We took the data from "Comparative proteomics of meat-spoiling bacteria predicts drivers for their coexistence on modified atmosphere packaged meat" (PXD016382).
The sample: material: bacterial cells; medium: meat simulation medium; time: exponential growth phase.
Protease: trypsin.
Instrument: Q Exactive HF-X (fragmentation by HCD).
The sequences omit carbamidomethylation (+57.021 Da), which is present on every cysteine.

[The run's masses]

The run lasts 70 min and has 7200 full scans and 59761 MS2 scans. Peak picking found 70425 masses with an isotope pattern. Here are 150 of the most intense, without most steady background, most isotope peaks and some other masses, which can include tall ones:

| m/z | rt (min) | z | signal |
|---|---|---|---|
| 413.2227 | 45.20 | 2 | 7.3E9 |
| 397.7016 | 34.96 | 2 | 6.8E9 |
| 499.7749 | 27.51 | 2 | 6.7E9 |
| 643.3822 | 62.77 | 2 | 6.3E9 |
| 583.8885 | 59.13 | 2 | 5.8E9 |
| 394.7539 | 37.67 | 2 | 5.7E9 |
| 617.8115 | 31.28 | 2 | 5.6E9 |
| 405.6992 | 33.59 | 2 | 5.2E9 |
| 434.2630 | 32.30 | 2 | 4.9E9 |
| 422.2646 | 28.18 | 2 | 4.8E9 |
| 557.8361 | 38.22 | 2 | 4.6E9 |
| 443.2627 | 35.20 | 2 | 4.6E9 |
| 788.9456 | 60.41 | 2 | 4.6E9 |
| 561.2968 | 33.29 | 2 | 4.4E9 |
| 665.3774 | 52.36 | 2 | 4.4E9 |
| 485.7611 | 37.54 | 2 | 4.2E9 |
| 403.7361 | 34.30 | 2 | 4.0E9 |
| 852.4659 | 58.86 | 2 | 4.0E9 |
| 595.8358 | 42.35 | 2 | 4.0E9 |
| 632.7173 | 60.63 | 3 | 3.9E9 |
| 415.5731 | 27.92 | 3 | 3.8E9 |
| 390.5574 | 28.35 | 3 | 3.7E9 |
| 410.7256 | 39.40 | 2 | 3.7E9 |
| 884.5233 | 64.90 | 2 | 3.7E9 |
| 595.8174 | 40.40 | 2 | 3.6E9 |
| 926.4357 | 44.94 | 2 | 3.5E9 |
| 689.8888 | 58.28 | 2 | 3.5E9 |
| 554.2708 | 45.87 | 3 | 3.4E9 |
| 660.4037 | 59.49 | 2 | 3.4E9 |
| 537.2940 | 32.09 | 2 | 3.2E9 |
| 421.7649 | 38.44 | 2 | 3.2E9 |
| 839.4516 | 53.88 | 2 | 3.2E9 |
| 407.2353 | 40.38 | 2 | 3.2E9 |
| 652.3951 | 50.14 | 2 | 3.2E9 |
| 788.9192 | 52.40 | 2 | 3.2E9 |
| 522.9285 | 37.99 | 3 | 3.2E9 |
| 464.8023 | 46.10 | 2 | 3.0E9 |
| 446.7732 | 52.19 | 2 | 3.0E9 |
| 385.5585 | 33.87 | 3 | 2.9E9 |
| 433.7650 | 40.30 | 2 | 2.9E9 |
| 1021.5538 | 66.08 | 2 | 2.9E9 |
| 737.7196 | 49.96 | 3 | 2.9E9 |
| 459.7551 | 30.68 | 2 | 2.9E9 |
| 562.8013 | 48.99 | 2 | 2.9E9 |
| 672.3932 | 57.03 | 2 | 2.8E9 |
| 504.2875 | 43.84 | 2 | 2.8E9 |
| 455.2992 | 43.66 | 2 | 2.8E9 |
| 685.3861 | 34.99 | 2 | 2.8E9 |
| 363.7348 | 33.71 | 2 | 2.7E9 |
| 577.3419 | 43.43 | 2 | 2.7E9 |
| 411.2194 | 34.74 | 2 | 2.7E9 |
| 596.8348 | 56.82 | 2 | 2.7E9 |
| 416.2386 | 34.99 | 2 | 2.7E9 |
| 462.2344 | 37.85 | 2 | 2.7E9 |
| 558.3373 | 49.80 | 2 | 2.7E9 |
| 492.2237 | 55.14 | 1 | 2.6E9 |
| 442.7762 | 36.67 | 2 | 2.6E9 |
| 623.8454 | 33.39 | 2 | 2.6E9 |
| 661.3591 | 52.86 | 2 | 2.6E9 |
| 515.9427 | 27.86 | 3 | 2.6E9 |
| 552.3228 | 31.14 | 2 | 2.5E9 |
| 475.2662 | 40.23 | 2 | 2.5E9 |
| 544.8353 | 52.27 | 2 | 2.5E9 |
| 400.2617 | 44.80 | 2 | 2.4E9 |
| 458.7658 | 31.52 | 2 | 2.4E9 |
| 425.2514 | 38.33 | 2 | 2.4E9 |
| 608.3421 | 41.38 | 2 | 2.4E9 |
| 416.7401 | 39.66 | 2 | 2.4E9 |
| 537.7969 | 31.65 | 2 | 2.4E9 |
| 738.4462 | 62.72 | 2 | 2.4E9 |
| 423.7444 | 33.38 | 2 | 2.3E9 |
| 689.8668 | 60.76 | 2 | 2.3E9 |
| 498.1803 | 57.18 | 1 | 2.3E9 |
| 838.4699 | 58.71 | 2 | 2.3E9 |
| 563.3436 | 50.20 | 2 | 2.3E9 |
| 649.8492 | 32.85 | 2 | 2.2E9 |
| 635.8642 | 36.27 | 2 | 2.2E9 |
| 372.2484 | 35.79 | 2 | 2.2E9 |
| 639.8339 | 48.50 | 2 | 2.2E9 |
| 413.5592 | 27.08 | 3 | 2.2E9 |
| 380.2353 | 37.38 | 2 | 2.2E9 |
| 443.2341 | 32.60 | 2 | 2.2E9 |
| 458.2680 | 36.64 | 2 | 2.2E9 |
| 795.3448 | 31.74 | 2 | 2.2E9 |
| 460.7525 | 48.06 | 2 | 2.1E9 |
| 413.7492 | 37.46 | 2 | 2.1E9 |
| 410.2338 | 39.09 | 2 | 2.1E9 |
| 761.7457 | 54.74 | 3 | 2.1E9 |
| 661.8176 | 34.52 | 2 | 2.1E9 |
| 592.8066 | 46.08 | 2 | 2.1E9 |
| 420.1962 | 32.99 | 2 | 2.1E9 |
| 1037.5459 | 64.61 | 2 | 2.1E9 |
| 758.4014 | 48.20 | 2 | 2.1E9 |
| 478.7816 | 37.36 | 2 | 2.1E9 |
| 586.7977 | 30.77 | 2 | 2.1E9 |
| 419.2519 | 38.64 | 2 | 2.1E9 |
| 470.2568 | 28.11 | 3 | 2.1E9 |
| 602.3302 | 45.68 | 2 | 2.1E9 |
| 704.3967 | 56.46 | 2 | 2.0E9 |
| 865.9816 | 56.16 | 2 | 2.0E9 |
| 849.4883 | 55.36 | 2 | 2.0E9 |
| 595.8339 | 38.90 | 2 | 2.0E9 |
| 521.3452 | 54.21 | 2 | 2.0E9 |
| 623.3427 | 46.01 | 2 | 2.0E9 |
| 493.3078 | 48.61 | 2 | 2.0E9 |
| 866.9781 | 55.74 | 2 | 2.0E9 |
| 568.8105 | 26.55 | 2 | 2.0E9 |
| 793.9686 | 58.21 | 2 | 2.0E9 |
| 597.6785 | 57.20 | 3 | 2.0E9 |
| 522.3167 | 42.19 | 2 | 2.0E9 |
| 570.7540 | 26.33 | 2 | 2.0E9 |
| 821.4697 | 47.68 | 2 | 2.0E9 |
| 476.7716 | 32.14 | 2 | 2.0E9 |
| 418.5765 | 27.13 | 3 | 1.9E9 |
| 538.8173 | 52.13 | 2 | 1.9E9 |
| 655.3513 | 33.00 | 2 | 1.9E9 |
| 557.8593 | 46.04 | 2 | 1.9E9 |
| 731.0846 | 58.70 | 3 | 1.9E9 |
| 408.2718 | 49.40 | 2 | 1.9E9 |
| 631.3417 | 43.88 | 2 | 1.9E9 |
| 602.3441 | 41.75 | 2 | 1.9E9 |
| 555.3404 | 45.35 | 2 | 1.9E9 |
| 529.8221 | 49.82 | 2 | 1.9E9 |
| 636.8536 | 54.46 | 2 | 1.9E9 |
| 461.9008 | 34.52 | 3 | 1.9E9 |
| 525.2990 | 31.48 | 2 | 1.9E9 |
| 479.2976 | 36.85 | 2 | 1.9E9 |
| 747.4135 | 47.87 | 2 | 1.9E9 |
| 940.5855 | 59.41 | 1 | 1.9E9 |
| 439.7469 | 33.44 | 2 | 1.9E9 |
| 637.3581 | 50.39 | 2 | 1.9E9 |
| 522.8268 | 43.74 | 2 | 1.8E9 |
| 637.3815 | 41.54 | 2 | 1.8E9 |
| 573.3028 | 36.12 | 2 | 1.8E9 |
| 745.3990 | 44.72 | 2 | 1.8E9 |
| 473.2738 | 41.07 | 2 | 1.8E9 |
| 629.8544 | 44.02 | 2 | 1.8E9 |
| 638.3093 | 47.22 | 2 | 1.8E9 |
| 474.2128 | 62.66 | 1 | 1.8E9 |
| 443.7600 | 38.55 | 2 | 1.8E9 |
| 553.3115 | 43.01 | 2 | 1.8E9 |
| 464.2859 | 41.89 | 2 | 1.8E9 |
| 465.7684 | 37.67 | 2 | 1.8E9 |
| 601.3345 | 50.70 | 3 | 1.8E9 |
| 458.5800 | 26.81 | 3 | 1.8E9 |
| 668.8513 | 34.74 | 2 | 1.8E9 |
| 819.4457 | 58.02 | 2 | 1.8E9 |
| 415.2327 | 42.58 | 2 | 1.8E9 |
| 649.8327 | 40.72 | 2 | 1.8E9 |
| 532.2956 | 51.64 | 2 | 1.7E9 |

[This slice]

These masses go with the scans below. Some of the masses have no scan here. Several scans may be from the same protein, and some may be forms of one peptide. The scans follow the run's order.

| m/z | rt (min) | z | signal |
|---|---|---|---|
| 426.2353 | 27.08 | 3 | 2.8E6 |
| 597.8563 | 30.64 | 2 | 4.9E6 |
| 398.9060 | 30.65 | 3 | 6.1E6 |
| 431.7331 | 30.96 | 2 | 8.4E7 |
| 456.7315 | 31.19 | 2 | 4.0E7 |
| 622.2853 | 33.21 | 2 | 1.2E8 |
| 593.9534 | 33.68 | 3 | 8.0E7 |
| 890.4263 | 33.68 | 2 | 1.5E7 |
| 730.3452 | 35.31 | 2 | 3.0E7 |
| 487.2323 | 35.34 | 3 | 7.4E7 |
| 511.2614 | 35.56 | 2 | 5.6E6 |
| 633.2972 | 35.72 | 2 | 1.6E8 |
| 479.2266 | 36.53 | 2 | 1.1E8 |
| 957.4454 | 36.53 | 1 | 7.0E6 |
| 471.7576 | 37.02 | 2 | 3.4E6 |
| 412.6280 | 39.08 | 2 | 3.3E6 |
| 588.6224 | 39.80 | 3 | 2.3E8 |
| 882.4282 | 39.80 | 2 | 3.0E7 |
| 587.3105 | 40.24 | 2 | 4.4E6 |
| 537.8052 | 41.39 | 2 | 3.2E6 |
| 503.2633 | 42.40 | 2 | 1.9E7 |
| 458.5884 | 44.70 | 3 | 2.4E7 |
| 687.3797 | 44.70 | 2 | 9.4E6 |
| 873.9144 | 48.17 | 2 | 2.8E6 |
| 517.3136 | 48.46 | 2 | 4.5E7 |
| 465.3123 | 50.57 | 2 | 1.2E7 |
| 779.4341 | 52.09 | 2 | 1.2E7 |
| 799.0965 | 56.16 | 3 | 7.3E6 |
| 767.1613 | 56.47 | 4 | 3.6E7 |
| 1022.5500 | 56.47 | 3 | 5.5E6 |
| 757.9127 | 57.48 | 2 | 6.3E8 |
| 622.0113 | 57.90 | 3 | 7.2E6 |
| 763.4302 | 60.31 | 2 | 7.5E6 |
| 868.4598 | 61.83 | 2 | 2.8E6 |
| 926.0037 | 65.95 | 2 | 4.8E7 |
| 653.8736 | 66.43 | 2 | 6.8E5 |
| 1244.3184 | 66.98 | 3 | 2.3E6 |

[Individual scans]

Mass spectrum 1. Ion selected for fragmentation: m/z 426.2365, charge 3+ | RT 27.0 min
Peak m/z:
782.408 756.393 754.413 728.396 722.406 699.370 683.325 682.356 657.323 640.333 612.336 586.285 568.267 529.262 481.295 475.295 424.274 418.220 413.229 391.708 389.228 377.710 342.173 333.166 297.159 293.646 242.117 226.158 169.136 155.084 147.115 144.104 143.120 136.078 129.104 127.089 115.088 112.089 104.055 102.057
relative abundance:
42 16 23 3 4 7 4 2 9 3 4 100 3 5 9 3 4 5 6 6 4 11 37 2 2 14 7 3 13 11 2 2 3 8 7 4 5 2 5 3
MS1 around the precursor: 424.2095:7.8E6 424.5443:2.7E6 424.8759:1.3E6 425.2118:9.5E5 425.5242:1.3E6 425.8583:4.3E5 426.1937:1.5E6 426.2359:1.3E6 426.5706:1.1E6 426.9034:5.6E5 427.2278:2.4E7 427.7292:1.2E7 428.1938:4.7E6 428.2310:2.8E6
Suggested sequence: TKINESETNLK
Estimated confidence: 60%
Alternatives: another sequence or form - 40%
Source protein: Putative transcriptional regulator (MarR family) (BTBSAS_280001, A0A1D2LNV3), if the peptide is right
Matched peaks:
  147.115 y1
  475.295 y4

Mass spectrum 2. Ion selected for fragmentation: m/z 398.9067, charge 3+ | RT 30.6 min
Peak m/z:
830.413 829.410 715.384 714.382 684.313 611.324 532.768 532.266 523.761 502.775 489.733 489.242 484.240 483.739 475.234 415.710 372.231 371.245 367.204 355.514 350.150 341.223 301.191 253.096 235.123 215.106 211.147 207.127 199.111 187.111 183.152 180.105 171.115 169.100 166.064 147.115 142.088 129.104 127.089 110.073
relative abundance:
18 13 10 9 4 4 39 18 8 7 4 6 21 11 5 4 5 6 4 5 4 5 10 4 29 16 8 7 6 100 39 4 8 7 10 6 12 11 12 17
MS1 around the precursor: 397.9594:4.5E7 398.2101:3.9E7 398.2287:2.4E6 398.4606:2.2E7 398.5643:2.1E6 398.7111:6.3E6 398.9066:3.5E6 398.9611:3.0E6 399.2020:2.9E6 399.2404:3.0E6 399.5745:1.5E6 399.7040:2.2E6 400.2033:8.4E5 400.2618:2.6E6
Suggested sequence: GKQIEGPLAPGK
Estimated confidence: 90%
Alternatives: none close
Source protein: Orotate phosphoribosyltransferase (pyrE, A0A1D2LXV8)
Matched peaks:
  147.115 y1
  301.191 y3
  372.231 y4
  187.111 y2-NH3
  169.100 b2-NH3

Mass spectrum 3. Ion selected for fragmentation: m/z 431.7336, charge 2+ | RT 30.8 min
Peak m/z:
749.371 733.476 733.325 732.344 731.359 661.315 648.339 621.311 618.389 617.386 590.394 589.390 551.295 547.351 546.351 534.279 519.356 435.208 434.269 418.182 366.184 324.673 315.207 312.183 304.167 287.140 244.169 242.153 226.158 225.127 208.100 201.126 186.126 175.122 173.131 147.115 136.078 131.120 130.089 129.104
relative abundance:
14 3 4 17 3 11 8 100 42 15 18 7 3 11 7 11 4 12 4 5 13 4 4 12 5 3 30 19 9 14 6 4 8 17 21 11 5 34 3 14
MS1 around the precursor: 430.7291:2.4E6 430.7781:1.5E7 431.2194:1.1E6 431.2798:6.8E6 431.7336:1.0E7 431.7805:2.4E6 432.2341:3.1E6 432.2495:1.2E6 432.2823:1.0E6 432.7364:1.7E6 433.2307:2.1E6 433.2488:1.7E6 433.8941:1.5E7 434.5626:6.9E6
Suggested sequence: LQSVMER
Estimated confidence: 99%
Alternatives: none close
Source protein: Probable transcriptional regulatory protein BTBSAS_20171 (BTBSAS_20171, A0A2X0RQ60)
Matched peaks:
  175.122 y1
  304.167 y2
  435.208 y3
  534.279 y4
  621.311 y5
  749.371 y6
  242.153 b2
  287.140 y2-NH3
  418.182 y3-NH3
  731.359 y6-H2O
  732.344 y6-NH3
  366.184 y6-H2O++
  225.127 b2-NH3

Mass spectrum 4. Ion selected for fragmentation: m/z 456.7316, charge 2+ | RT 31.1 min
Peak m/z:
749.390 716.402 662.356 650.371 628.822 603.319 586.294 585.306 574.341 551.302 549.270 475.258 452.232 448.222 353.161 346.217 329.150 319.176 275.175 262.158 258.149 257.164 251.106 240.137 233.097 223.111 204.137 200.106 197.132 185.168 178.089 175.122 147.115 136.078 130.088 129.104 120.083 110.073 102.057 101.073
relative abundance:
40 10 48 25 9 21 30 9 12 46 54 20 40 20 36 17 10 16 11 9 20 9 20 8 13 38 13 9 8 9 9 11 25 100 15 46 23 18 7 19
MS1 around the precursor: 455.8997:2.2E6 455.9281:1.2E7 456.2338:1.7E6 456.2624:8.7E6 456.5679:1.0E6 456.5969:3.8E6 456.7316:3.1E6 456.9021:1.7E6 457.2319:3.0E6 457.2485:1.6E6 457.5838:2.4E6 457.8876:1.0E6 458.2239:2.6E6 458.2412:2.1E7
Suggested sequence: YSLTESGR
Estimated confidence: 99%
Alternatives: none close
Source protein: Putative transcriptional regulator (MarR family) (BTBSAS_280001, A0A1D2LNV3)
Matched peaks:
  175.122 y1
  319.176 y3
  448.222 y4
  549.270 y5
  662.356 y6
  749.390 y7
  251.106 b2
  233.097 b2-H2O
  223.111 a2
  102.057 E immonium
  136.078 Y immonium
Probable co-eluting peptide: TNHVVVIQEAQK [z=3] - y1 147.115, y2 275.175, b3 353.161, b4 452.232, y4 475.258, b5 551.302, y5 603.319, b6 650.371, y6 716.402

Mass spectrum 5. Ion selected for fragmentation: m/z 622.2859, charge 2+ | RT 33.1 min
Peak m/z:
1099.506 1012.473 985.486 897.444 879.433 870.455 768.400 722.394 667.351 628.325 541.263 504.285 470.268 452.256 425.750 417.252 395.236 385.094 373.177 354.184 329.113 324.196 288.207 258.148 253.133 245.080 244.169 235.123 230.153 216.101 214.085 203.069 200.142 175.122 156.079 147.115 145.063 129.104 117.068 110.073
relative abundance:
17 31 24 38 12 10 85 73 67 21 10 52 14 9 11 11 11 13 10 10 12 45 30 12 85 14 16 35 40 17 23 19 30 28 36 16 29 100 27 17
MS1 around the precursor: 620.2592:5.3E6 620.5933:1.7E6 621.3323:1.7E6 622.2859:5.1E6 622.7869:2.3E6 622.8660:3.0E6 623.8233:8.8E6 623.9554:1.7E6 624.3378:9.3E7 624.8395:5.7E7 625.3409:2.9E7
Suggested sequence: GSSDETYSELR
Estimated confidence: 99%
Alternatives: none close
Source protein: Probable transcriptional regulatory protein BTBSAS_20171 (BTBSAS_20171, A0A2X0RQ60)
Matched peaks:
  175.122 y1
  288.207 y2
  417.252 y3
  504.285 y4
  667.351 y5
  768.400 y6
  897.444 y7
  1012.473 y8
  1099.506 y9
  145.063 b2
  879.433 y7-H2O
  214.085 b3-H2O
  329.113 b4-H2O
  117.068 a2

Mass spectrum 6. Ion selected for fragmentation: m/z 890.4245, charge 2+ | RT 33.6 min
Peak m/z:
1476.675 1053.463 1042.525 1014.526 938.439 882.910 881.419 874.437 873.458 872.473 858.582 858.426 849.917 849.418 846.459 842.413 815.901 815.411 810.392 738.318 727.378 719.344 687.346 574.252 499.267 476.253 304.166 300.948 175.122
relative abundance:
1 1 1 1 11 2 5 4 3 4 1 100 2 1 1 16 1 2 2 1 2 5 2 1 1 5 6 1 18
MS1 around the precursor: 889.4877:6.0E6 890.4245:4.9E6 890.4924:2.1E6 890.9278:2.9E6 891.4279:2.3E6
Suggested sequence: LNDRVEDSIGTM(+15.99)EER
Estimated confidence: 99%
Alternatives: none close
Source protein: DUF1269 domain-containing protein (BTBSAS_230019, A0A1D2KAT2)
Matched peaks:
  175.122 y1
  304.166 y2
  738.318 y6
  938.439 y8
  1053.463 y9
  719.344 y12++
  499.267 b4
  727.378 b6
  842.413 b7
  1042.525 b9
  1476.675 b13
  874.437 y8-CH4SO
  687.346 y12-CH4SO++
  858.426 precursor-CH4SO++
  881.419 precursor-H2O++

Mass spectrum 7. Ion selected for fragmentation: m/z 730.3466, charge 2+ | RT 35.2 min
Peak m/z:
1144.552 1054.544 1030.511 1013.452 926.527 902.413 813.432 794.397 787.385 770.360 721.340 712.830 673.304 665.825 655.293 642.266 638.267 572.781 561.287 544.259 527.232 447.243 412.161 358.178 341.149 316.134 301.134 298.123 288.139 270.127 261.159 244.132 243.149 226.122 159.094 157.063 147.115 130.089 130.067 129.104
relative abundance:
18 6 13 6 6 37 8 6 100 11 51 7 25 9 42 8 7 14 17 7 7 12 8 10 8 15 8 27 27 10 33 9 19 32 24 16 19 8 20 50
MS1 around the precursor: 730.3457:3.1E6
Suggested sequence: EWNKDPENWNK
Estimated confidence: 99%
Alternatives: none close
Source protein: Orotate phosphoribosyltransferase (pyrE, A0A1D2LXV8)
Matched peaks:
  147.115 y1
  261.159 y2
  447.243 y3
  561.287 y4
  787.385 y6
  902.413 y7
  1030.511 y8
  1144.552 y9
  572.781 y9++
  665.825 y10++
  316.134 b2
  673.304 b5
  770.360 b6
  1013.452 b8
  129.104 y1-H2O
  130.089 y1-NH3
  243.149 y2-H2O
  244.132 y2-NH3
  544.259 y4-NH3
  298.123 b2-H2O
  655.293 b5-H2O
  288.139 a2
  721.340 precursor-H2O++
  301.134 int(WN)
  341.149 int(PEN)
  358.178 int(NKD)
  527.232 int(PENW)
  159.094 W immonium

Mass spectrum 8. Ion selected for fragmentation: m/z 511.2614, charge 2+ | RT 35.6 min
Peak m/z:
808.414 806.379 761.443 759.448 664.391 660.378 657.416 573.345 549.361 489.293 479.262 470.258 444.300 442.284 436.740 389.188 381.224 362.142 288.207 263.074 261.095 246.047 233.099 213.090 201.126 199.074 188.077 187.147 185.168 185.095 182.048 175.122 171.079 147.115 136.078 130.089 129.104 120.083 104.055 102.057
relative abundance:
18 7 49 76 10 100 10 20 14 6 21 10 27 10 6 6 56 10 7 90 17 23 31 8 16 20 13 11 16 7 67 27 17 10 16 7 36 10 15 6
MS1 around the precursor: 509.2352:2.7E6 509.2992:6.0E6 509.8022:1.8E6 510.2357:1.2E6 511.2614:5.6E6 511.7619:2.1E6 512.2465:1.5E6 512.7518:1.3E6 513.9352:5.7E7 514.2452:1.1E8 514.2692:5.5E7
Suggested sequence: DM(+15.99)VSEGVLR
Estimated confidence: 99%
Alternatives: none close
Source protein: Putative transcriptional regulator (MarR family) (BTBSAS_280001, A0A1D2LNV3)
Matched peaks:
  175.122 y1
  288.207 y2
  444.300 y4
  573.345 y5
  660.378 y6
  759.448 y7
  263.074 b2
  362.142 b3
  199.074 b2-CH4SO
  479.262 precursor-CH4SO++
  102.057 E immonium
  104.055 M immonium

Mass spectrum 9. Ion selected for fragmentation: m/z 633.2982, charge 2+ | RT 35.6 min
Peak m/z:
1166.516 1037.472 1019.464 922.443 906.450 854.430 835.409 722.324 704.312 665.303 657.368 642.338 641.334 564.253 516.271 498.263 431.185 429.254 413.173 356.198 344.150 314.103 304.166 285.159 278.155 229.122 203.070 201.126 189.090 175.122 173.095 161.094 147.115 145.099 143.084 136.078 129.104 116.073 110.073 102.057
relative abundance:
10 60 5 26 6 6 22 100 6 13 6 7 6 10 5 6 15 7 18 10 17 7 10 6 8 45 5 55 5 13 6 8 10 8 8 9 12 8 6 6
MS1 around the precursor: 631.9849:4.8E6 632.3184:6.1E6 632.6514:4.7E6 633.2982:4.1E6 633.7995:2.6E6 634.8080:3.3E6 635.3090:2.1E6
Suggested sequence: VEDSIGTMEER
Estimated confidence: 99%
Alternatives: none close
Source protein: DUF1269 domain-containing protein (BTBSAS_230019, A0A1D2KAT2)
Matched peaks:
  175.122 y1
  304.166 y2
  564.253 y4
  665.303 y5
  722.324 y6
  835.409 y7
  922.443 y8
  1037.472 y9
  1166.516 y10
  229.122 b2
  344.150 b3
  431.185 b4
  704.312 y6-H2O
  1019.464 y9-H2O
  413.173 b4-H2O
  201.126 a2
  203.070 int(DS)
  102.057 E immonium

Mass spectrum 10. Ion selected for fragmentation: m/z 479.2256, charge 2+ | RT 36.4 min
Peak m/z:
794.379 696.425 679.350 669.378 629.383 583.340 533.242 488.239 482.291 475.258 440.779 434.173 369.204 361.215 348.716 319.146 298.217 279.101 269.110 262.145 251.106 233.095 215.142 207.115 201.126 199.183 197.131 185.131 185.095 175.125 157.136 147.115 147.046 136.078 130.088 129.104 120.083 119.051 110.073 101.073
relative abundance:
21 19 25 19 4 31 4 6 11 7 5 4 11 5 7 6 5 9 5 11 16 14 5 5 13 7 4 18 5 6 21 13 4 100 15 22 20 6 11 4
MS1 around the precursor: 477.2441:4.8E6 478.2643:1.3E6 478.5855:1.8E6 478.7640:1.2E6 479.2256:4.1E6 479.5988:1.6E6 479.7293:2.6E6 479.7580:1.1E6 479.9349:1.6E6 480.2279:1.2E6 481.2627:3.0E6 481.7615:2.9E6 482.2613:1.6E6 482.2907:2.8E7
Suggested sequence: YDGFNVDK
Estimated confidence: 99%
Alternatives: none close
Source protein: DUF1269 domain-containing protein (BTBSAS_230019, A0A1D2KAT2)
Matched peaks:
  147.115 y1
  262.145 y2
  361.215 y3
  475.258 y4
  679.350 y6
  794.379 y7
  279.101 b2
  129.104 y1-H2O
  130.088 y1-NH3
  251.106 a2
  319.146 int(GFN)
  434.173 int(DGFN)
  120.083 F immonium
  136.078 Y immonium

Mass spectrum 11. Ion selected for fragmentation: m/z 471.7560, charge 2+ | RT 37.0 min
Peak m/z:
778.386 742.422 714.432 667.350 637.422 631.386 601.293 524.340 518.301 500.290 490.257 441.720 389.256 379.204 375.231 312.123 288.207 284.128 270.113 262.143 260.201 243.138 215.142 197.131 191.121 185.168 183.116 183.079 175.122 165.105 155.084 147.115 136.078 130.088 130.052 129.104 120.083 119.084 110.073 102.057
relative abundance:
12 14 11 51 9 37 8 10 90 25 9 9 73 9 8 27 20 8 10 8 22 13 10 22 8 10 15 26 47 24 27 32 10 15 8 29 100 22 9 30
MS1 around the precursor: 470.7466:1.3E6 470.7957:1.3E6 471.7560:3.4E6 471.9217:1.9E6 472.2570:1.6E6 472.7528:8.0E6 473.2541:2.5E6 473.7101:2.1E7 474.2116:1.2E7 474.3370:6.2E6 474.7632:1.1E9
Suggested sequence: EAE(-18.01)LETLR
Estimated confidence: 85%
Alternatives: E(-18.01)AELETLR - 5%
Source protein: Orotate phosphoribosyltransferase (pyrE, A0A1D2LXV8)
Matched peaks, assuming the first:
  175.122 y1
  288.207 y2
  389.256 y3
  518.301 y4
  631.386 y5
  742.422 y6
  312.123 b3
  500.290 y4-H2O
  183.079 b2-H2O
  102.057 a1
  284.128 a3
  197.131 int(TL-H2O)
  215.142 int(TL)
  243.138 int(LE)

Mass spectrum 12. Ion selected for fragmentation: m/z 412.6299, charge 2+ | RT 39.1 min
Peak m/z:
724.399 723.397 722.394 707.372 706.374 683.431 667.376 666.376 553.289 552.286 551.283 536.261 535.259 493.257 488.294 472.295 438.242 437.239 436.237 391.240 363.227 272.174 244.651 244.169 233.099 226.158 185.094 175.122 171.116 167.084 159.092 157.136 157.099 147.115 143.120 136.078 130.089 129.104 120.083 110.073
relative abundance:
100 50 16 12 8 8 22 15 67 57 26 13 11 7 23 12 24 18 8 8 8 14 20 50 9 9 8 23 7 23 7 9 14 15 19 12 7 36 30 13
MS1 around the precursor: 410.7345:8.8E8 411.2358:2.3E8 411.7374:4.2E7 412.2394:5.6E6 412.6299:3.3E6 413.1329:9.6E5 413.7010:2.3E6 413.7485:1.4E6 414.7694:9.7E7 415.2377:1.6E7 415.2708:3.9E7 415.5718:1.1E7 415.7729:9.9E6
Suggested sequence: none found

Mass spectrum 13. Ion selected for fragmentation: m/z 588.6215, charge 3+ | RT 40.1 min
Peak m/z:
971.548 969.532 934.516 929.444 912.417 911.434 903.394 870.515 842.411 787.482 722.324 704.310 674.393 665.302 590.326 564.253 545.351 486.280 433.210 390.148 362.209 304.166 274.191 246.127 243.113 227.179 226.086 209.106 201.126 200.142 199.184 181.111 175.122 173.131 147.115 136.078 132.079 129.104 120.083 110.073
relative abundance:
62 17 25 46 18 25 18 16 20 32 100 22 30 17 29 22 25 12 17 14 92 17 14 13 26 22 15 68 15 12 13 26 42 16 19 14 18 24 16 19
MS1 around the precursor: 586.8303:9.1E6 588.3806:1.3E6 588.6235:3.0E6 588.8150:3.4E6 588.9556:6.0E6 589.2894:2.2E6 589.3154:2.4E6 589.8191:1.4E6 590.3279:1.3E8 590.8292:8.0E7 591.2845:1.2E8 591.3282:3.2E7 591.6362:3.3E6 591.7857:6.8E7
Compared with scan 6, this peptide measures about 15.99 Da lighter. The peaks in common include that scan's b7, y1 and y2. Shifted by that mass: scan 6's y6 to 722.324.
Suggested sequence: LNDRVEDSIGTMEER
Estimated confidence: 99%
Alternatives: none close
Source protein: DUF1269 domain-containing protein (BTBSAS_230019, A0A1D2KAT2)
Matched peaks:
  175.122 y1
  304.166 y2
  433.210 y3
  564.253 y4
  665.302 y5
  722.324 y6
  842.411 b7
  929.444 b8
  704.310 y6-H2O
  911.434 b8-H2O
  912.417 b8-NH3
  200.142 a2

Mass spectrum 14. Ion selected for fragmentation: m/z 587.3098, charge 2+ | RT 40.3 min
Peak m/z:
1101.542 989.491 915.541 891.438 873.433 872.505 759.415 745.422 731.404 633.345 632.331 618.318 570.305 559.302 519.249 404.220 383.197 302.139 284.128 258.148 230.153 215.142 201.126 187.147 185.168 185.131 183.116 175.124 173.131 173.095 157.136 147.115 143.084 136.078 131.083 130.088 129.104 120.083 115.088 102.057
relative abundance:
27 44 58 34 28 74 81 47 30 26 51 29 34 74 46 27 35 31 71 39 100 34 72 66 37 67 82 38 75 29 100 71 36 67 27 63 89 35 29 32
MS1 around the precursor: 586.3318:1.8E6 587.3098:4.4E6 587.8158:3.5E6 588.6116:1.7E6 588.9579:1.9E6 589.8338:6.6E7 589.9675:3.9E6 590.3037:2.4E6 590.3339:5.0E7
Suggested sequence: ALEELEDVQK
Estimated confidence: 85%
Alternatives: another sequence or form - 15%
Source protein: Probable transcriptional regulatory protein BTBSAS_20171 (BTBSAS_20171, A0A2X0RQ60)
Matched peaks:
  147.115 y1
  618.318 y5
  731.404 y6
  989.491 y8
  185.131 b2
  129.104 y1-H2O
  130.088 y1-NH3
  258.148 y2-NH3
  157.136 a2
  102.057 E immonium

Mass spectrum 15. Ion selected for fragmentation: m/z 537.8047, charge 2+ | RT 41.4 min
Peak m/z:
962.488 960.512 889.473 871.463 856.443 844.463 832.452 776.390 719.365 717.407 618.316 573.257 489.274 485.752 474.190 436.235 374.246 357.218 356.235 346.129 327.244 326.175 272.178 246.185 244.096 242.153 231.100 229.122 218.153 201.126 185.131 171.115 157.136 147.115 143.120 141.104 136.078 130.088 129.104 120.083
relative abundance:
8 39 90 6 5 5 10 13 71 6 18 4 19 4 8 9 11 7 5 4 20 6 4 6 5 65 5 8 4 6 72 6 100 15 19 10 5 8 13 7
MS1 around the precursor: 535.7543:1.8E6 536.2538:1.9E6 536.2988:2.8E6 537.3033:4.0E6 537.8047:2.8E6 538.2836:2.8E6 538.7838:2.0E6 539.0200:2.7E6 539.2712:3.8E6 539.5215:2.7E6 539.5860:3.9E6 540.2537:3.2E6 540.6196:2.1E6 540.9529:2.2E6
Suggested sequence: QLIVSDEAAK with an M+1 precursor
Estimated confidence: 75%
Alternatives: LAEAADLATAK with an M+1 precursor - 10%; another sequence or form - 15%
Source protein: CRISPR-associated endonuclease Cas9 (cas9, A0A1D2LU44), if the peptide is right
Matched peaks, assuming the first:
  147.115 y1
  218.153 y2
  719.365 y7
  832.452 y8
  242.153 b2
  129.104 y1-H2O
  130.088 y1-NH3
  201.126 y2-NH3
  327.244 a3

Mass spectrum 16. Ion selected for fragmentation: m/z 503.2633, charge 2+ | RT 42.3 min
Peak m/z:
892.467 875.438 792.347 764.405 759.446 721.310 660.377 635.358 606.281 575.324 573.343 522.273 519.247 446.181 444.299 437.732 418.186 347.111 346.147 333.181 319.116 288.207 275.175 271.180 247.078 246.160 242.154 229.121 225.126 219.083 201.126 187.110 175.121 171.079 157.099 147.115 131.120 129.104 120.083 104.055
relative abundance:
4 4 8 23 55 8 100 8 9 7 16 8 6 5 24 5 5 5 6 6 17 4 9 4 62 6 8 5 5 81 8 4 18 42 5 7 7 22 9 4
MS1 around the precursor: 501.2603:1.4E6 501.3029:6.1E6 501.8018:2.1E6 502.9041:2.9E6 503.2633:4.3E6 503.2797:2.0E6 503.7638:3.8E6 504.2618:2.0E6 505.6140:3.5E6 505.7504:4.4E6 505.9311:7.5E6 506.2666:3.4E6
Compared with scan 8, the neutral mass is about 16.00 Da lighter. The peaks in common include that scan's y1, y2, y4, y5, y6 and y7. Shifted by that mass: that scan's b2 to 247.078, b3 to 346.147.
Suggested sequence: DMVSEGVLR
Estimated confidence: 99%
Alternatives: none close
Source protein: Putative transcriptional regulator (MarR family) (BTBSAS_280001, A0A1D2LNV3)
Matched peaks:
  175.121 y1
  288.207 y2
  444.299 y4
  573.343 y5
  660.377 y6
  759.446 y7
  247.078 b2
  346.147 b3
  271.180 y2-NH3
  219.083 a2
  129.104 int(GV-CO)
  157.099 int(GV)
  187.110 int(VS)
  104.055 M immonium

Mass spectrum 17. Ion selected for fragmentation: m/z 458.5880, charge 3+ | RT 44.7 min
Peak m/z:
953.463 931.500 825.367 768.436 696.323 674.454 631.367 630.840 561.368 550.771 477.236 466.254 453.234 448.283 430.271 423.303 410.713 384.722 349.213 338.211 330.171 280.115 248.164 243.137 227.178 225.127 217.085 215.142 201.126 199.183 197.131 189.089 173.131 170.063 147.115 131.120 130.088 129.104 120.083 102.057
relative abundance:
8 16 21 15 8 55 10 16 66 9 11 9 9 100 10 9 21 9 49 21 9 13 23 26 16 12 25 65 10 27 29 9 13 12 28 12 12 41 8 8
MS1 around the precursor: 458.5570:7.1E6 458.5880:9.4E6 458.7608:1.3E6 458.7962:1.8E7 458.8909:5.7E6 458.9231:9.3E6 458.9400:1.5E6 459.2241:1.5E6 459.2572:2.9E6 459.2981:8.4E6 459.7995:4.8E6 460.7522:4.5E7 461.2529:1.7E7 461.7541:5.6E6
Suggested sequence: ISEIYHIELEK
Estimated confidence: 99%
Alternatives: none close
Source protein: Putative transcriptional regulator (MarR family) (BTBSAS_280001, A0A1D2LNV3)
Matched peaks:
  147.115 y1
  768.436 y6
  384.722 y6++
  931.500 y7
  466.254 y7++
  630.840 y10++
  201.126 b2
  330.171 b3
  129.104 y1-H2O
  130.088 y1-NH3
  173.131 a2
  102.057 E immonium
Probable co-eluting peptide: ELLIVTTK [z=2] - b2 243.137, y2 248.164, y3 349.213, y4 448.283, y5 561.368, y6 674.454

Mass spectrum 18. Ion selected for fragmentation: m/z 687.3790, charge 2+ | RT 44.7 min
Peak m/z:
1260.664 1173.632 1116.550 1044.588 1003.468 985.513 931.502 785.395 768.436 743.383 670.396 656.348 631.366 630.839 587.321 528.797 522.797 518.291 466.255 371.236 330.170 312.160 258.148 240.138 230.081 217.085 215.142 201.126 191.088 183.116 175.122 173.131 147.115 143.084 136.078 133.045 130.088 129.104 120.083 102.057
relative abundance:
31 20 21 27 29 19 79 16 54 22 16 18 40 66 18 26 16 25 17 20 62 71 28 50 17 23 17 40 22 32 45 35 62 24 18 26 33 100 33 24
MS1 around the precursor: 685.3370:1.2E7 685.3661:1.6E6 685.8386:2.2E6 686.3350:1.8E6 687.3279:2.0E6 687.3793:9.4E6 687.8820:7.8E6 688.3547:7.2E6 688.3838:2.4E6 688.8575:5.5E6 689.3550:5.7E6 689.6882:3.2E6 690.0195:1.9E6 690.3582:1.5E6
Same neutral mass as scan 17, at another charge and at about the same time. Recurring here: scan 17's b2, b3, y1, y6, y7, y7++ and y10++.
Suggested sequence: ISEIYHIELEK
Estimated confidence: 99%
Alternatives: none close
Source protein: Putative transcriptional regulator (MarR family) (BTBSAS_280001, A0A1D2LNV3)
Matched peaks:
  147.115 y1
  518.291 y4
  768.436 y6
  931.502 y7
  466.255 y7++
  1044.588 y8
  522.797 y8++
  1173.632 y9
  587.321 y9++
  1260.664 y10
  630.839 y10++
  201.126 b2
  330.170 b3
  743.383 b6
  985.513 b8
  129.104 y1-H2O
  130.088 y1-NH3
  258.148 y2-H2O
  371.236 y3-H2O
  183.116 b2-H2O
  312.160 b3-H2O
  173.131 a2
  217.085 int(SE)
  102.057 E immonium
  136.078 Y immonium

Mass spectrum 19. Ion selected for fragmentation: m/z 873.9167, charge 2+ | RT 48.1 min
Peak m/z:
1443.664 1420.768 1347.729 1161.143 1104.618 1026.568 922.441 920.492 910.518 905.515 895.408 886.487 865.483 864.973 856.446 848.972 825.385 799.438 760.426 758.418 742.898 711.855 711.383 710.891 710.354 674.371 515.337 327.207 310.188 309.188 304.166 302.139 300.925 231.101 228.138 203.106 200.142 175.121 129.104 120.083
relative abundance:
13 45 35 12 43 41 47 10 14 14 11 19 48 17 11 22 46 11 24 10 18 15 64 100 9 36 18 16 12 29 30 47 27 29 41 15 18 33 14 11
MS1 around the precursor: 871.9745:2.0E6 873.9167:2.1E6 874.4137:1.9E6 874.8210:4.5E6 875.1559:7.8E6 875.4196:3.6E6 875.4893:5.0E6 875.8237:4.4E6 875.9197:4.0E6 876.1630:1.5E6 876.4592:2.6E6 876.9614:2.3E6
Suggested sequence: LN(-17.03)DRVEDSIGTMEER
Estimated confidence: 30%
Alternatives: another sequence or form - 70%
Source protein: DUF1269 domain-containing protein (BTBSAS_230019, A0A1D2KAT2), if the peptide is right
Matched peaks:
  175.121 y1
  304.166 y2
  922.441 y8
  710.354 b6
  825.385 b7
  1443.664 b13

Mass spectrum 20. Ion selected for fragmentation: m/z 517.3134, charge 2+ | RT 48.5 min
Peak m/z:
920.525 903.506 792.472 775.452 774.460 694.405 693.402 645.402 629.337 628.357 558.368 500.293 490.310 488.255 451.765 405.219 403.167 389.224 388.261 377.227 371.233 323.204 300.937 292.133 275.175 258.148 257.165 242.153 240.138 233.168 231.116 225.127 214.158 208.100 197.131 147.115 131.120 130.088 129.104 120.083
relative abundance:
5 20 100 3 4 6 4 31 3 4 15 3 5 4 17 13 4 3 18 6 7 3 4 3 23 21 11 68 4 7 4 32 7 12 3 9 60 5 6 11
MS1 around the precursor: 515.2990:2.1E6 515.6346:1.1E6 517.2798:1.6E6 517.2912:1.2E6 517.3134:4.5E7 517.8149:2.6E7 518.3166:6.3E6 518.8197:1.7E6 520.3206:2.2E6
Suggested sequence: LQFSGLIQK
Estimated confidence: 99%
Alternatives: none close
Source protein: Putative transcriptional regulator (MarR family) (BTBSAS_280001, A0A1D2LNV3)
Matched peaks:
  147.115 y1
  275.175 y2
  388.261 y3
  558.368 y5
  645.402 y6
  323.204 y6++
  792.472 y7
  920.525 y8
  242.153 b2
  389.224 b3
  129.104 y1-H2O
  130.088 y1-NH3
  257.165 y2-H2O
  258.148 y2-NH3
  371.233 y3-NH3
  774.460 y7-H2O
  775.452 y7-NH3
  903.506 y8-NH3
  451.765 y8-H2O++
  225.127 b2-NH3
  628.357 b6-H2O
  629.337 b6-NH3
  214.158 a2
  292.133 int(FSG)
  405.219 int(FSGL)
  120.083 F immonium

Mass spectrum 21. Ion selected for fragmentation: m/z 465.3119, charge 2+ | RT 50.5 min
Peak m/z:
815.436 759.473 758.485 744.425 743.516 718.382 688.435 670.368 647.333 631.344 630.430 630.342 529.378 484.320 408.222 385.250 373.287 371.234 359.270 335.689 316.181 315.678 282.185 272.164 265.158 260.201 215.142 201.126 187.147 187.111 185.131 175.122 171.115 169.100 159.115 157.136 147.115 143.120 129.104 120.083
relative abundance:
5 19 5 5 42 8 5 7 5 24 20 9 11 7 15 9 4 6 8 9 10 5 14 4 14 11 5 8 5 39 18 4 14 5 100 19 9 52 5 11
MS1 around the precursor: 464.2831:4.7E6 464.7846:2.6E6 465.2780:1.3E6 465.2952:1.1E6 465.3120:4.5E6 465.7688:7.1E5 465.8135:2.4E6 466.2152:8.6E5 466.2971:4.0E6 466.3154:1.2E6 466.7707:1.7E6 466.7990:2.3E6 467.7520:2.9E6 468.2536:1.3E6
Suggested sequence: SVLTAVVLK
Estimated confidence: 99%
Alternatives: none close
Source protein: DUF1269 domain-containing protein (BTBSAS_230019, A0A1D2KAT2)
Matched peaks:
  147.115 y1
  260.201 y2
  359.270 y3
  529.378 y5
  630.430 y6
  743.516 y7
  187.111 b2
  129.104 y1-H2O
  169.100 b2-H2O
  282.185 b3-H2O
  159.115 a2
  143.120 int(AV-CO)
  171.115 int(AV)
  187.147 int(LT-CO)
  215.142 int(LT)
  272.164 int(TAV)
  371.234 int(TAVV)
  385.250 int(VLTA)

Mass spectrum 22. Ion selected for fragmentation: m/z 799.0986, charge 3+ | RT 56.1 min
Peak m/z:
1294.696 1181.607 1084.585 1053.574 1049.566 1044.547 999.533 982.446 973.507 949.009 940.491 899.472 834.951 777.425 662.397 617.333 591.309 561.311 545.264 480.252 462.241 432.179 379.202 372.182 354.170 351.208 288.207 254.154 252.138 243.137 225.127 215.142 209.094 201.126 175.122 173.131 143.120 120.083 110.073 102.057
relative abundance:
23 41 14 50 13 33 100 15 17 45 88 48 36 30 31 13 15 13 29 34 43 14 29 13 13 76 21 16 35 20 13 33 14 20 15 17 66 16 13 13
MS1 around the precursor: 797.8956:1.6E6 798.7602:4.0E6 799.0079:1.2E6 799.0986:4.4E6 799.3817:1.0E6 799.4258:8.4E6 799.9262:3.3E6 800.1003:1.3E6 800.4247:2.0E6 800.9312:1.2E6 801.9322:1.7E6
Suggested sequence: EPAVTVEFQVLHAQEVEAELR with an M+1 precursor
Estimated confidence: 99%
Alternatives: none close
Source protein: DUF1269 domain-containing protein (BTBSAS_230019, A0A1D2KAT2)
Matched peaks:
  175.122 y1
  288.207 y2
  617.333 y5
  973.507 y8
  1044.547 y9
  1181.607 y10
  591.309 y10++
  1294.696 y11
  834.951 y14++
  899.472 y15++
  949.009 y16++
  999.533 y17++
  1084.585 y19++
  940.491 y16-NH3++
  209.094 b2-H2O
  379.202 b4-H2O
  480.252 b5-H2O
  102.057 a1
  173.131 int(VT-CO)
  201.126 int(VT)
  215.142 int(EL-CO)
  225.127 int(EL-H2O)
  243.137 int(EL)
  110.073 H immonium
  120.083 F immonium

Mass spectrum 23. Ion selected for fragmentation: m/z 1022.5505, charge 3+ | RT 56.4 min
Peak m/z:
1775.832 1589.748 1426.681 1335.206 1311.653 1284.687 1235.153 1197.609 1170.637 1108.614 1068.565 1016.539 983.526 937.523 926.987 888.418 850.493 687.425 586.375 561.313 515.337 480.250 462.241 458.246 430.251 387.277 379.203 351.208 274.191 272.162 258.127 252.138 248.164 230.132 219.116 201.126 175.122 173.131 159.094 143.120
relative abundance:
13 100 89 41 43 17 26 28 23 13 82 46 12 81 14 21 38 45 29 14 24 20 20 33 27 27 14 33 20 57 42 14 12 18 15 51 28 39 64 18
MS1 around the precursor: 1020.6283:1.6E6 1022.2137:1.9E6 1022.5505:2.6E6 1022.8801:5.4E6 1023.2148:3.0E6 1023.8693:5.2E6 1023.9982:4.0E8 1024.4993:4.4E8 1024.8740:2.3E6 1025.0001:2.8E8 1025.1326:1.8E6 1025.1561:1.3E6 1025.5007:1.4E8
Suggested sequence: EPAVTVEFQVLHAQEVEAELREEAITK
Estimated confidence: 90%
Alternatives: none close
Source protein: DUF1269 domain-containing protein (BTBSAS_230019, A0A1D2KAT2)
Matched peaks:
  248.164 y2
  926.987 y16++
  983.526 y17++
  1170.637 y20++
  1235.153 y21++
  1284.687 y22++
  1335.206 y23++
  272.162 y5-H2O++
  379.203 b4-H2O
  480.250 b5-H2O
  1016.539 precursor-H2O+++

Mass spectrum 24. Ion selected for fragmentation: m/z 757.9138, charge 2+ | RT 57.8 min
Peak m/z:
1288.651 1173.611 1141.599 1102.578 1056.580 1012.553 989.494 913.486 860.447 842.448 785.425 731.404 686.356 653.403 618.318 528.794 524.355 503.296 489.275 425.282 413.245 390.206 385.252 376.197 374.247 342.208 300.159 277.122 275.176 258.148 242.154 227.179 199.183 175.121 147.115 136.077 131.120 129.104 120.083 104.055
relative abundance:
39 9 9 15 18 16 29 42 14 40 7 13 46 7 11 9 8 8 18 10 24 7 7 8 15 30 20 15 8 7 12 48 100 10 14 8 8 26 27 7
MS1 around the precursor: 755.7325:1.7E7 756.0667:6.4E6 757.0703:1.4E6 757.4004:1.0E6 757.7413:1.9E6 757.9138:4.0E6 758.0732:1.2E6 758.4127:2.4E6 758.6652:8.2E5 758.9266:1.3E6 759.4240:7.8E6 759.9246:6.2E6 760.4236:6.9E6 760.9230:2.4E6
Against scan 14, this peptide measures about 341.21 Da heavier. Shared peaks include that scan's y1, y5, y6 and y8.
Suggested sequence: LIDALEELEDVQK
Estimated confidence: 99%
Alternatives: none close
Source protein: Probable transcriptional regulatory protein BTBSAS_20171 (BTBSAS_20171, A0A2X0RQ60)
Matched peaks:
  147.115 y1
  275.176 y2
  374.247 y3
  489.275 y4
  618.318 y5
  731.404 y6
  860.447 y7
  989.494 y8
  1102.578 y9
  1173.611 y10
  1288.651 y11
  227.179 b2
  342.208 b3
  413.245 b4
  129.104 y1-H2O
  258.148 y2-NH3
  199.183 a2
  385.252 a4
  300.159 int(IDA)
Probable co-eluting peptide: ILFEVAGVPEDVAR [z=2] - y1 175.121, b4 503.296, y6 686.356, y7 785.425, y8 842.448, y9 913.486, y10 1012.553, y11 1141.599

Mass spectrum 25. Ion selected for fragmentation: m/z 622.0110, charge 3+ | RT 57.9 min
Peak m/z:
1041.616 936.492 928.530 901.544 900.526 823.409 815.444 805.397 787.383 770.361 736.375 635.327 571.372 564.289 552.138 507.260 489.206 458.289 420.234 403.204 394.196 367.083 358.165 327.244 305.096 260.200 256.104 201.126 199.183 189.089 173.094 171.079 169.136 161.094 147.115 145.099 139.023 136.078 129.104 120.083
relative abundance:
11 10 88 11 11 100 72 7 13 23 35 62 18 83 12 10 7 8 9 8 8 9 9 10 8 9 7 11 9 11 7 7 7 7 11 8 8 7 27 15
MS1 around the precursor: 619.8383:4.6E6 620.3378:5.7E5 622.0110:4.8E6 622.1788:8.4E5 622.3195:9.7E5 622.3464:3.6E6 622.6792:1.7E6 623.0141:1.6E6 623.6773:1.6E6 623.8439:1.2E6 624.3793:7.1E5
Suggested sequence: KVVMIEDLISTAGSCLK
Estimated confidence: 99%
Alternatives: none close
Source protein: Orotate phosphoribosyltransferase (pyrE, A0A1D2LXV8)
Matched peaks:
  147.115 y1
  260.200 y2
  420.234 y3
  564.289 y5
  635.327 y6
  736.375 y7
  823.409 y8
  936.492 y9
  327.244 b3
  458.289 b4
  571.372 b5
  815.444 b7
  928.530 b8
  1041.616 b9
  129.104 y1-H2O
  403.204 y3-NH3
  805.397 y8-H2O
  145.099 int(TA-CO)
  161.094 int(ST-CO)
  171.079 int(ST-H2O)
  173.094 int(TA)
  189.089 int(ST)
  201.126 int(IS)
  305.096 int(GSC)
  358.165 int(IED)
  489.206 int(MIED)

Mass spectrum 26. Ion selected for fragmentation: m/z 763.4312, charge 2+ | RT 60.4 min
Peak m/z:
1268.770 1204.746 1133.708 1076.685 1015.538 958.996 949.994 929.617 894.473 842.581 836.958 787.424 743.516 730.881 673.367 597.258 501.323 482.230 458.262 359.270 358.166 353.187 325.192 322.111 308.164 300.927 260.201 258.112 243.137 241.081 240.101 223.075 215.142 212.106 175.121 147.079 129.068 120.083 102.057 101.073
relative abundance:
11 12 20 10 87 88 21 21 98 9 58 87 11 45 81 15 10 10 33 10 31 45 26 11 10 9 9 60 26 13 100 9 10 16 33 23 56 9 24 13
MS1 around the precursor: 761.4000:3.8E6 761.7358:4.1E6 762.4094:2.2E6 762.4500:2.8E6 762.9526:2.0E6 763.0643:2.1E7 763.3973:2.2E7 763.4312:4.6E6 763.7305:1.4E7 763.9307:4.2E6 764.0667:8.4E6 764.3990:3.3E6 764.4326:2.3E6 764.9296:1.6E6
Relative to scan 21, this peptide measures about 596.24 Da heavier. Recurring here: that scan's y2, y3 and y7.
Suggested sequence: SSM(+15.99)AGFSVLTAVVLK
Estimated confidence: 90%
Alternatives: none close
Source protein: DUF1269 domain-containing protein (BTBSAS_230019, A0A1D2KAT2)
Matched peaks:
  260.201 y2
  359.270 y3
  743.516 y7
  842.581 y8
  929.617 y9
  1076.685 y10
  1133.708 y11
  1204.746 y12
  322.111 b3
  258.112 b3-CH4SO
  147.079 a2
  120.083 F immonium

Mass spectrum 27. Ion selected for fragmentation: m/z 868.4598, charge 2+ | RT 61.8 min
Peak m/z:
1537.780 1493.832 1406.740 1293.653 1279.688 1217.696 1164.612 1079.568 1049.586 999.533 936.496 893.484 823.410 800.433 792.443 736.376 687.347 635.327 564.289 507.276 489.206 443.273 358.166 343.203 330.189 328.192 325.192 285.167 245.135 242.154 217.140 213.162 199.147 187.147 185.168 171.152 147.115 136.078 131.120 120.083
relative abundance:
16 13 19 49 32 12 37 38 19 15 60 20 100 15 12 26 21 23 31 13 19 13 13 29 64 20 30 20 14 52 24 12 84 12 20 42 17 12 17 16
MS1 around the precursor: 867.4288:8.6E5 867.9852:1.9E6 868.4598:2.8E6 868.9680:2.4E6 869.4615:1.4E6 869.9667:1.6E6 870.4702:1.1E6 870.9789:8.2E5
Against scan 25, this peptide measures about 128.11 Da lighter. Recurring here: that scan's y1, y5, y6, y7, y8 and y9. Shifted by that mass: scan 25's b4 to 330.189 (b3 here), b5 to 443.273 (b4 here), b7 to 687.347 (b6 here), b8 to 800.433 (b7 here).
Suggested sequence: VVMIEDLISTAGSCLK
Estimated confidence: 90%
Alternatives: none close
Source protein: Orotate phosphoribosyltransferase (pyrE, A0A1D2LXV8)
Matched peaks:
  147.115 y1
  564.289 y5
  635.327 y6
  736.376 y7
  823.410 y8
  936.496 y9
  1049.586 y10
  1164.612 y11
  1293.653 y12
  1406.740 y13
  1537.780 y14
  199.147 b2
  330.189 b3
  443.273 b4
  687.347 b6
  800.433 b7
  171.152 a2
  217.140 int(MI-CO)
  245.135 int(MI)
  358.166 int(IED)
  489.206 int(MIED)

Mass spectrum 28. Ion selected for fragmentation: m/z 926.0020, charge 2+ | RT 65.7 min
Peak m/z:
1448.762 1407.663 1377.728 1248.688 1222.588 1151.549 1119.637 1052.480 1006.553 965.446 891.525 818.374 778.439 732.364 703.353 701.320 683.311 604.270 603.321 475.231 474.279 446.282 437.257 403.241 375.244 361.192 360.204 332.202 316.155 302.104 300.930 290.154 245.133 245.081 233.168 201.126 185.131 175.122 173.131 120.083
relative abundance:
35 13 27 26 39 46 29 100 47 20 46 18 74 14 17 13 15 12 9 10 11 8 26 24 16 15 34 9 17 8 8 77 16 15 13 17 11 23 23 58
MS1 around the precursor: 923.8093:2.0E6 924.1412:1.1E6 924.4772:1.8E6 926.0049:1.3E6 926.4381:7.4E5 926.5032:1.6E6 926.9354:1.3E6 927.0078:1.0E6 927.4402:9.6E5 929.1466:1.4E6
Suggested sequence: AAFIAEELDLPMIYVR
Estimated confidence: 99%
Alternatives: none close
Source protein: Orotate phosphoribosyltransferase (pyrE, A0A1D2LXV8)
Matched peaks:
  175.122 y1
  437.257 y3
  778.439 y6
  891.525 y7
  1006.553 y8
  1119.637 y9
  1248.688 y10
  1377.728 y11
  1448.762 y12
  290.154 b3
  403.241 b4
  474.279 b5
  603.321 b6
  732.364 b7
  375.244 a4
  446.282 a5
  185.131 int(IA)
  332.202 int(AFI)
  120.083 F immonium

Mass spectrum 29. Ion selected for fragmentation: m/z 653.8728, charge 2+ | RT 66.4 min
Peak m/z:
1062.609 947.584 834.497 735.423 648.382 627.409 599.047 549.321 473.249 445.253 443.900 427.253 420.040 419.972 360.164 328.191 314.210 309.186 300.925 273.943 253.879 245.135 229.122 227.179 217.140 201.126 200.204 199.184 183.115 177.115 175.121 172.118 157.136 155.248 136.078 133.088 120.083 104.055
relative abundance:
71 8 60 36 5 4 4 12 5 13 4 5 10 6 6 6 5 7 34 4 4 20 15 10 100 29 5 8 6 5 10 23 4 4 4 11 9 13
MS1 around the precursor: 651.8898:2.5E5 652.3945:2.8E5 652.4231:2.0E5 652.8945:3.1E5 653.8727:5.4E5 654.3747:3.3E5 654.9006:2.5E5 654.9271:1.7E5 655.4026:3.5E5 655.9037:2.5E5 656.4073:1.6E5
Suggested sequence: MIN(+0.98)IVSVLFNR
Estimated confidence: 99%
Alternatives: none close
Source protein: DUF1269 domain-containing protein (BTBSAS_230019, A0A1D2KAT2)
Matched peaks:
  175.121 y1
  549.321 y4
  735.423 y6
  834.497 y7
  947.584 y8
  1062.609 y9
  245.135 b2
  360.164 b3
  473.249 b4
  217.140 a2
  445.253 a4
  201.126 int(IN(+0.98)-CO)
  229.122 int(IN(+0.98))
  328.191 int(N(+0.98)IV)
  104.055 M immonium
  120.083 F immonium

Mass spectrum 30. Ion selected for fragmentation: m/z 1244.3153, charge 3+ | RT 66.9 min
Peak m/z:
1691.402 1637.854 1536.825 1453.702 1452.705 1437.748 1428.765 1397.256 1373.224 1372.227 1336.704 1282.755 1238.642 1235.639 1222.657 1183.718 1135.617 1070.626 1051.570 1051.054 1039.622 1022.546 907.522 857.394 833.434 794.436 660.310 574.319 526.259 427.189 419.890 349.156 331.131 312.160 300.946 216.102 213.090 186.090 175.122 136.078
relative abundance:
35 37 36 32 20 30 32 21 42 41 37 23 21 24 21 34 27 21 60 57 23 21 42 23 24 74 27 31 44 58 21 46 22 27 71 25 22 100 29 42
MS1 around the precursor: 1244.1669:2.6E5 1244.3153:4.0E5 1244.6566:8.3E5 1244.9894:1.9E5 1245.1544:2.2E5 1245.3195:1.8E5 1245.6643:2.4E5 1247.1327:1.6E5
Suggested sequence: ANYPDVDVIAGTATAGIPHAAFIAEELDLPM(+15.99)IYVR with an M+1 precursor
Estimated confidence: 90%
Alternatives: none close
Source protein: Orotate phosphoribosyltransferase (pyrE, A0A1D2LXV8)
Matched peaks:
  175.122 y1
  794.436 y6
  907.522 y7
  1022.546 y8
  1051.054 y18++
  1336.704 y25++
  1372.227 y26++
  1428.765 y27++
  1691.402 y32++
  186.090 b2
  349.156 b3
  660.310 b6
  1222.657 precursor-CH4SO+++
  213.090 int(PD)
  312.160 int(PDV)
  427.189 int(PDVD)
  526.259 int(PDVDV)
  136.078 Y immonium

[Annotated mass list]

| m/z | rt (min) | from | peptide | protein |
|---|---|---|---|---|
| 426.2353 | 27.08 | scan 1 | TKINESETNLK (uncertain) | Putative transcriptional regulator (MarR family) (A0A1D2LNV3), if the peptide is right |
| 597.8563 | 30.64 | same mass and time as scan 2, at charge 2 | GKQIEGPLAPGK | pyrE |
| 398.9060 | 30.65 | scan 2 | GKQIEGPLAPGK | pyrE |
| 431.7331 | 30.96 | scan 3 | LQSVMER | Probable transcriptional regulatory protein BTBSAS_20171 (A0A2X0RQ60) |
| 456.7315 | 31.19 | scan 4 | YSLTESGR | Putative transcriptional regulator (MarR family) (A0A1D2LNV3) |
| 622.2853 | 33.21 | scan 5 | GSSDETYSELR | Probable transcriptional regulatory protein BTBSAS_20171 (A0A2X0RQ60) |
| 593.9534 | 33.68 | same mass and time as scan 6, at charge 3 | LNDRVEDSIGTM(+15.99)EER | DUF1269 domain-containing protein (A0A1D2KAT2) |
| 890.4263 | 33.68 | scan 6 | LNDRVEDSIGTM(+15.99)EER | DUF1269 domain-containing protein (A0A1D2KAT2) |
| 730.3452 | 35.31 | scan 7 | EWNKDPENWNK | pyrE |
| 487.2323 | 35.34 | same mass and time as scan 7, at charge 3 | EWNKDPENWNK | pyrE |
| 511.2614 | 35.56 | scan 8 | DM(+15.99)VSEGVLR | Putative transcriptional regulator (MarR family) (A0A1D2LNV3) |
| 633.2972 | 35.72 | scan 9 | VEDSIGTMEER | DUF1269 domain-containing protein (A0A1D2KAT2) |
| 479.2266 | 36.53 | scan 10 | YDGFNVDK | DUF1269 domain-containing protein (A0A1D2KAT2) |
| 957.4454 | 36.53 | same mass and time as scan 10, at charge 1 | YDGFNVDK | DUF1269 domain-containing protein (A0A1D2KAT2) |
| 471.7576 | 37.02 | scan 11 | EAE(-18.01)LETLR (site uncertain) | pyrE |
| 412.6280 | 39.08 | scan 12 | unknown | - |
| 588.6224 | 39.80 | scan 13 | LNDRVEDSIGTMEER | DUF1269 domain-containing protein (A0A1D2KAT2) |
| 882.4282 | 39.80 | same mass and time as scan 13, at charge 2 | LNDRVEDSIGTMEER | DUF1269 domain-containing protein (A0A1D2KAT2) |
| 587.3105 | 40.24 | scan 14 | ALEELEDVQK | Probable transcriptional regulatory protein BTBSAS_20171 (A0A2X0RQ60) |
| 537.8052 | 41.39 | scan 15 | QLIVSDEAAK with an M+1 precursor (uncertain) | cas9, if the peptide is right |
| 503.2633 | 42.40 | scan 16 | DMVSEGVLR | Putative transcriptional regulator (MarR family) (A0A1D2LNV3) |
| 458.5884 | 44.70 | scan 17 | ISEIYHIELEK | Putative transcriptional regulator (MarR family) (A0A1D2LNV3) |
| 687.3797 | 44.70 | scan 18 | ISEIYHIELEK | Putative transcriptional regulator (MarR family) (A0A1D2LNV3) |
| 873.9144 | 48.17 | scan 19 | LN(-17.03)DRVEDSIGTMEER (only a guess) | DUF1269 domain-containing protein (A0A1D2KAT2), if the peptide is right |
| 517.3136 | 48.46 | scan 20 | LQFSGLIQK | Putative transcriptional regulator (MarR family) (A0A1D2LNV3) |
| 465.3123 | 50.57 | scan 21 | SVLTAVVLK | DUF1269 domain-containing protein (A0A1D2KAT2) |
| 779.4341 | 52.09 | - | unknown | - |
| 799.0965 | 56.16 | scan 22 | EPAVTVEFQVLHAQEVEAELR with an M+1 precursor | DUF1269 domain-containing protein (A0A1D2KAT2) |
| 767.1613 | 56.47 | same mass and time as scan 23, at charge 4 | EPAVTVEFQVLHAQEVEAELREEAITK | DUF1269 domain-containing protein (A0A1D2KAT2) |
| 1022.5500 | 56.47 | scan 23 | EPAVTVEFQVLHAQEVEAELREEAITK | DUF1269 domain-containing protein (A0A1D2KAT2) |
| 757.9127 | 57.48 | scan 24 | LIDALEELEDVQK | Probable transcriptional regulatory protein BTBSAS_20171 (A0A2X0RQ60) |
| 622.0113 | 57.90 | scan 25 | KVVMIEDLISTAGSCLK | pyrE |
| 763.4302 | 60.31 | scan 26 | SSM(+15.99)AGFSVLTAVVLK | DUF1269 domain-containing protein (A0A1D2KAT2) |
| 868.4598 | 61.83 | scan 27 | VVMIEDLISTAGSCLK | pyrE |
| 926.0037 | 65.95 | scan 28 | AAFIAEELDLPMIYVR | pyrE |
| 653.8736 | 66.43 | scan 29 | MIN(+0.98)IVSVLFNR | DUF1269 domain-containing protein (A0A1D2KAT2) |
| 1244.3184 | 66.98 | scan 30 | ANYPDVDVIAGTATAGIPHAAFIAEELDLPM(+15.99)IYVR with an M+1 precursor | pyrE |

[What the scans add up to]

- Scans 2, 7, 11, 25, 27, 28 and 30: 7 peptides of Orotate phosphoribosyltransferase (pyrE, A0A1D2LXV8). These scans cover residues 62-96, 105-133 and 191-209 of its 209 residues.
- Scans 3, 5, 14 and 24: 4 peptides of Probable transcriptional regulatory protein BTBSAS_20171 (BTBSAS_20171, A0A2X0RQ60). These scans cover residues 47-53, 73-83 and 218-230 of its 239 residues.
- Scans 4, 8, 16, 17, 18 and 20: 4 peptides of Putative transcriptional regulator (MarR family) (BTBSAS_280001, A0A1D2LNV3). These scans cover residues 59-69, 76-84, 97-104 and 131-139 of its 154 residues. Scan 1 may belong here too.
- Scans 6, 9, 10, 13, 21, 22, 23, 26 and 29: 8 peptides of DUF1269 domain-containing protein (BTBSAS_230019, A0A1D2KAT2). These scans cover residues 1-11, 24-38, 47-54, 140-166 and 175-189 of its 196 residues. Scan 19 may belong here too.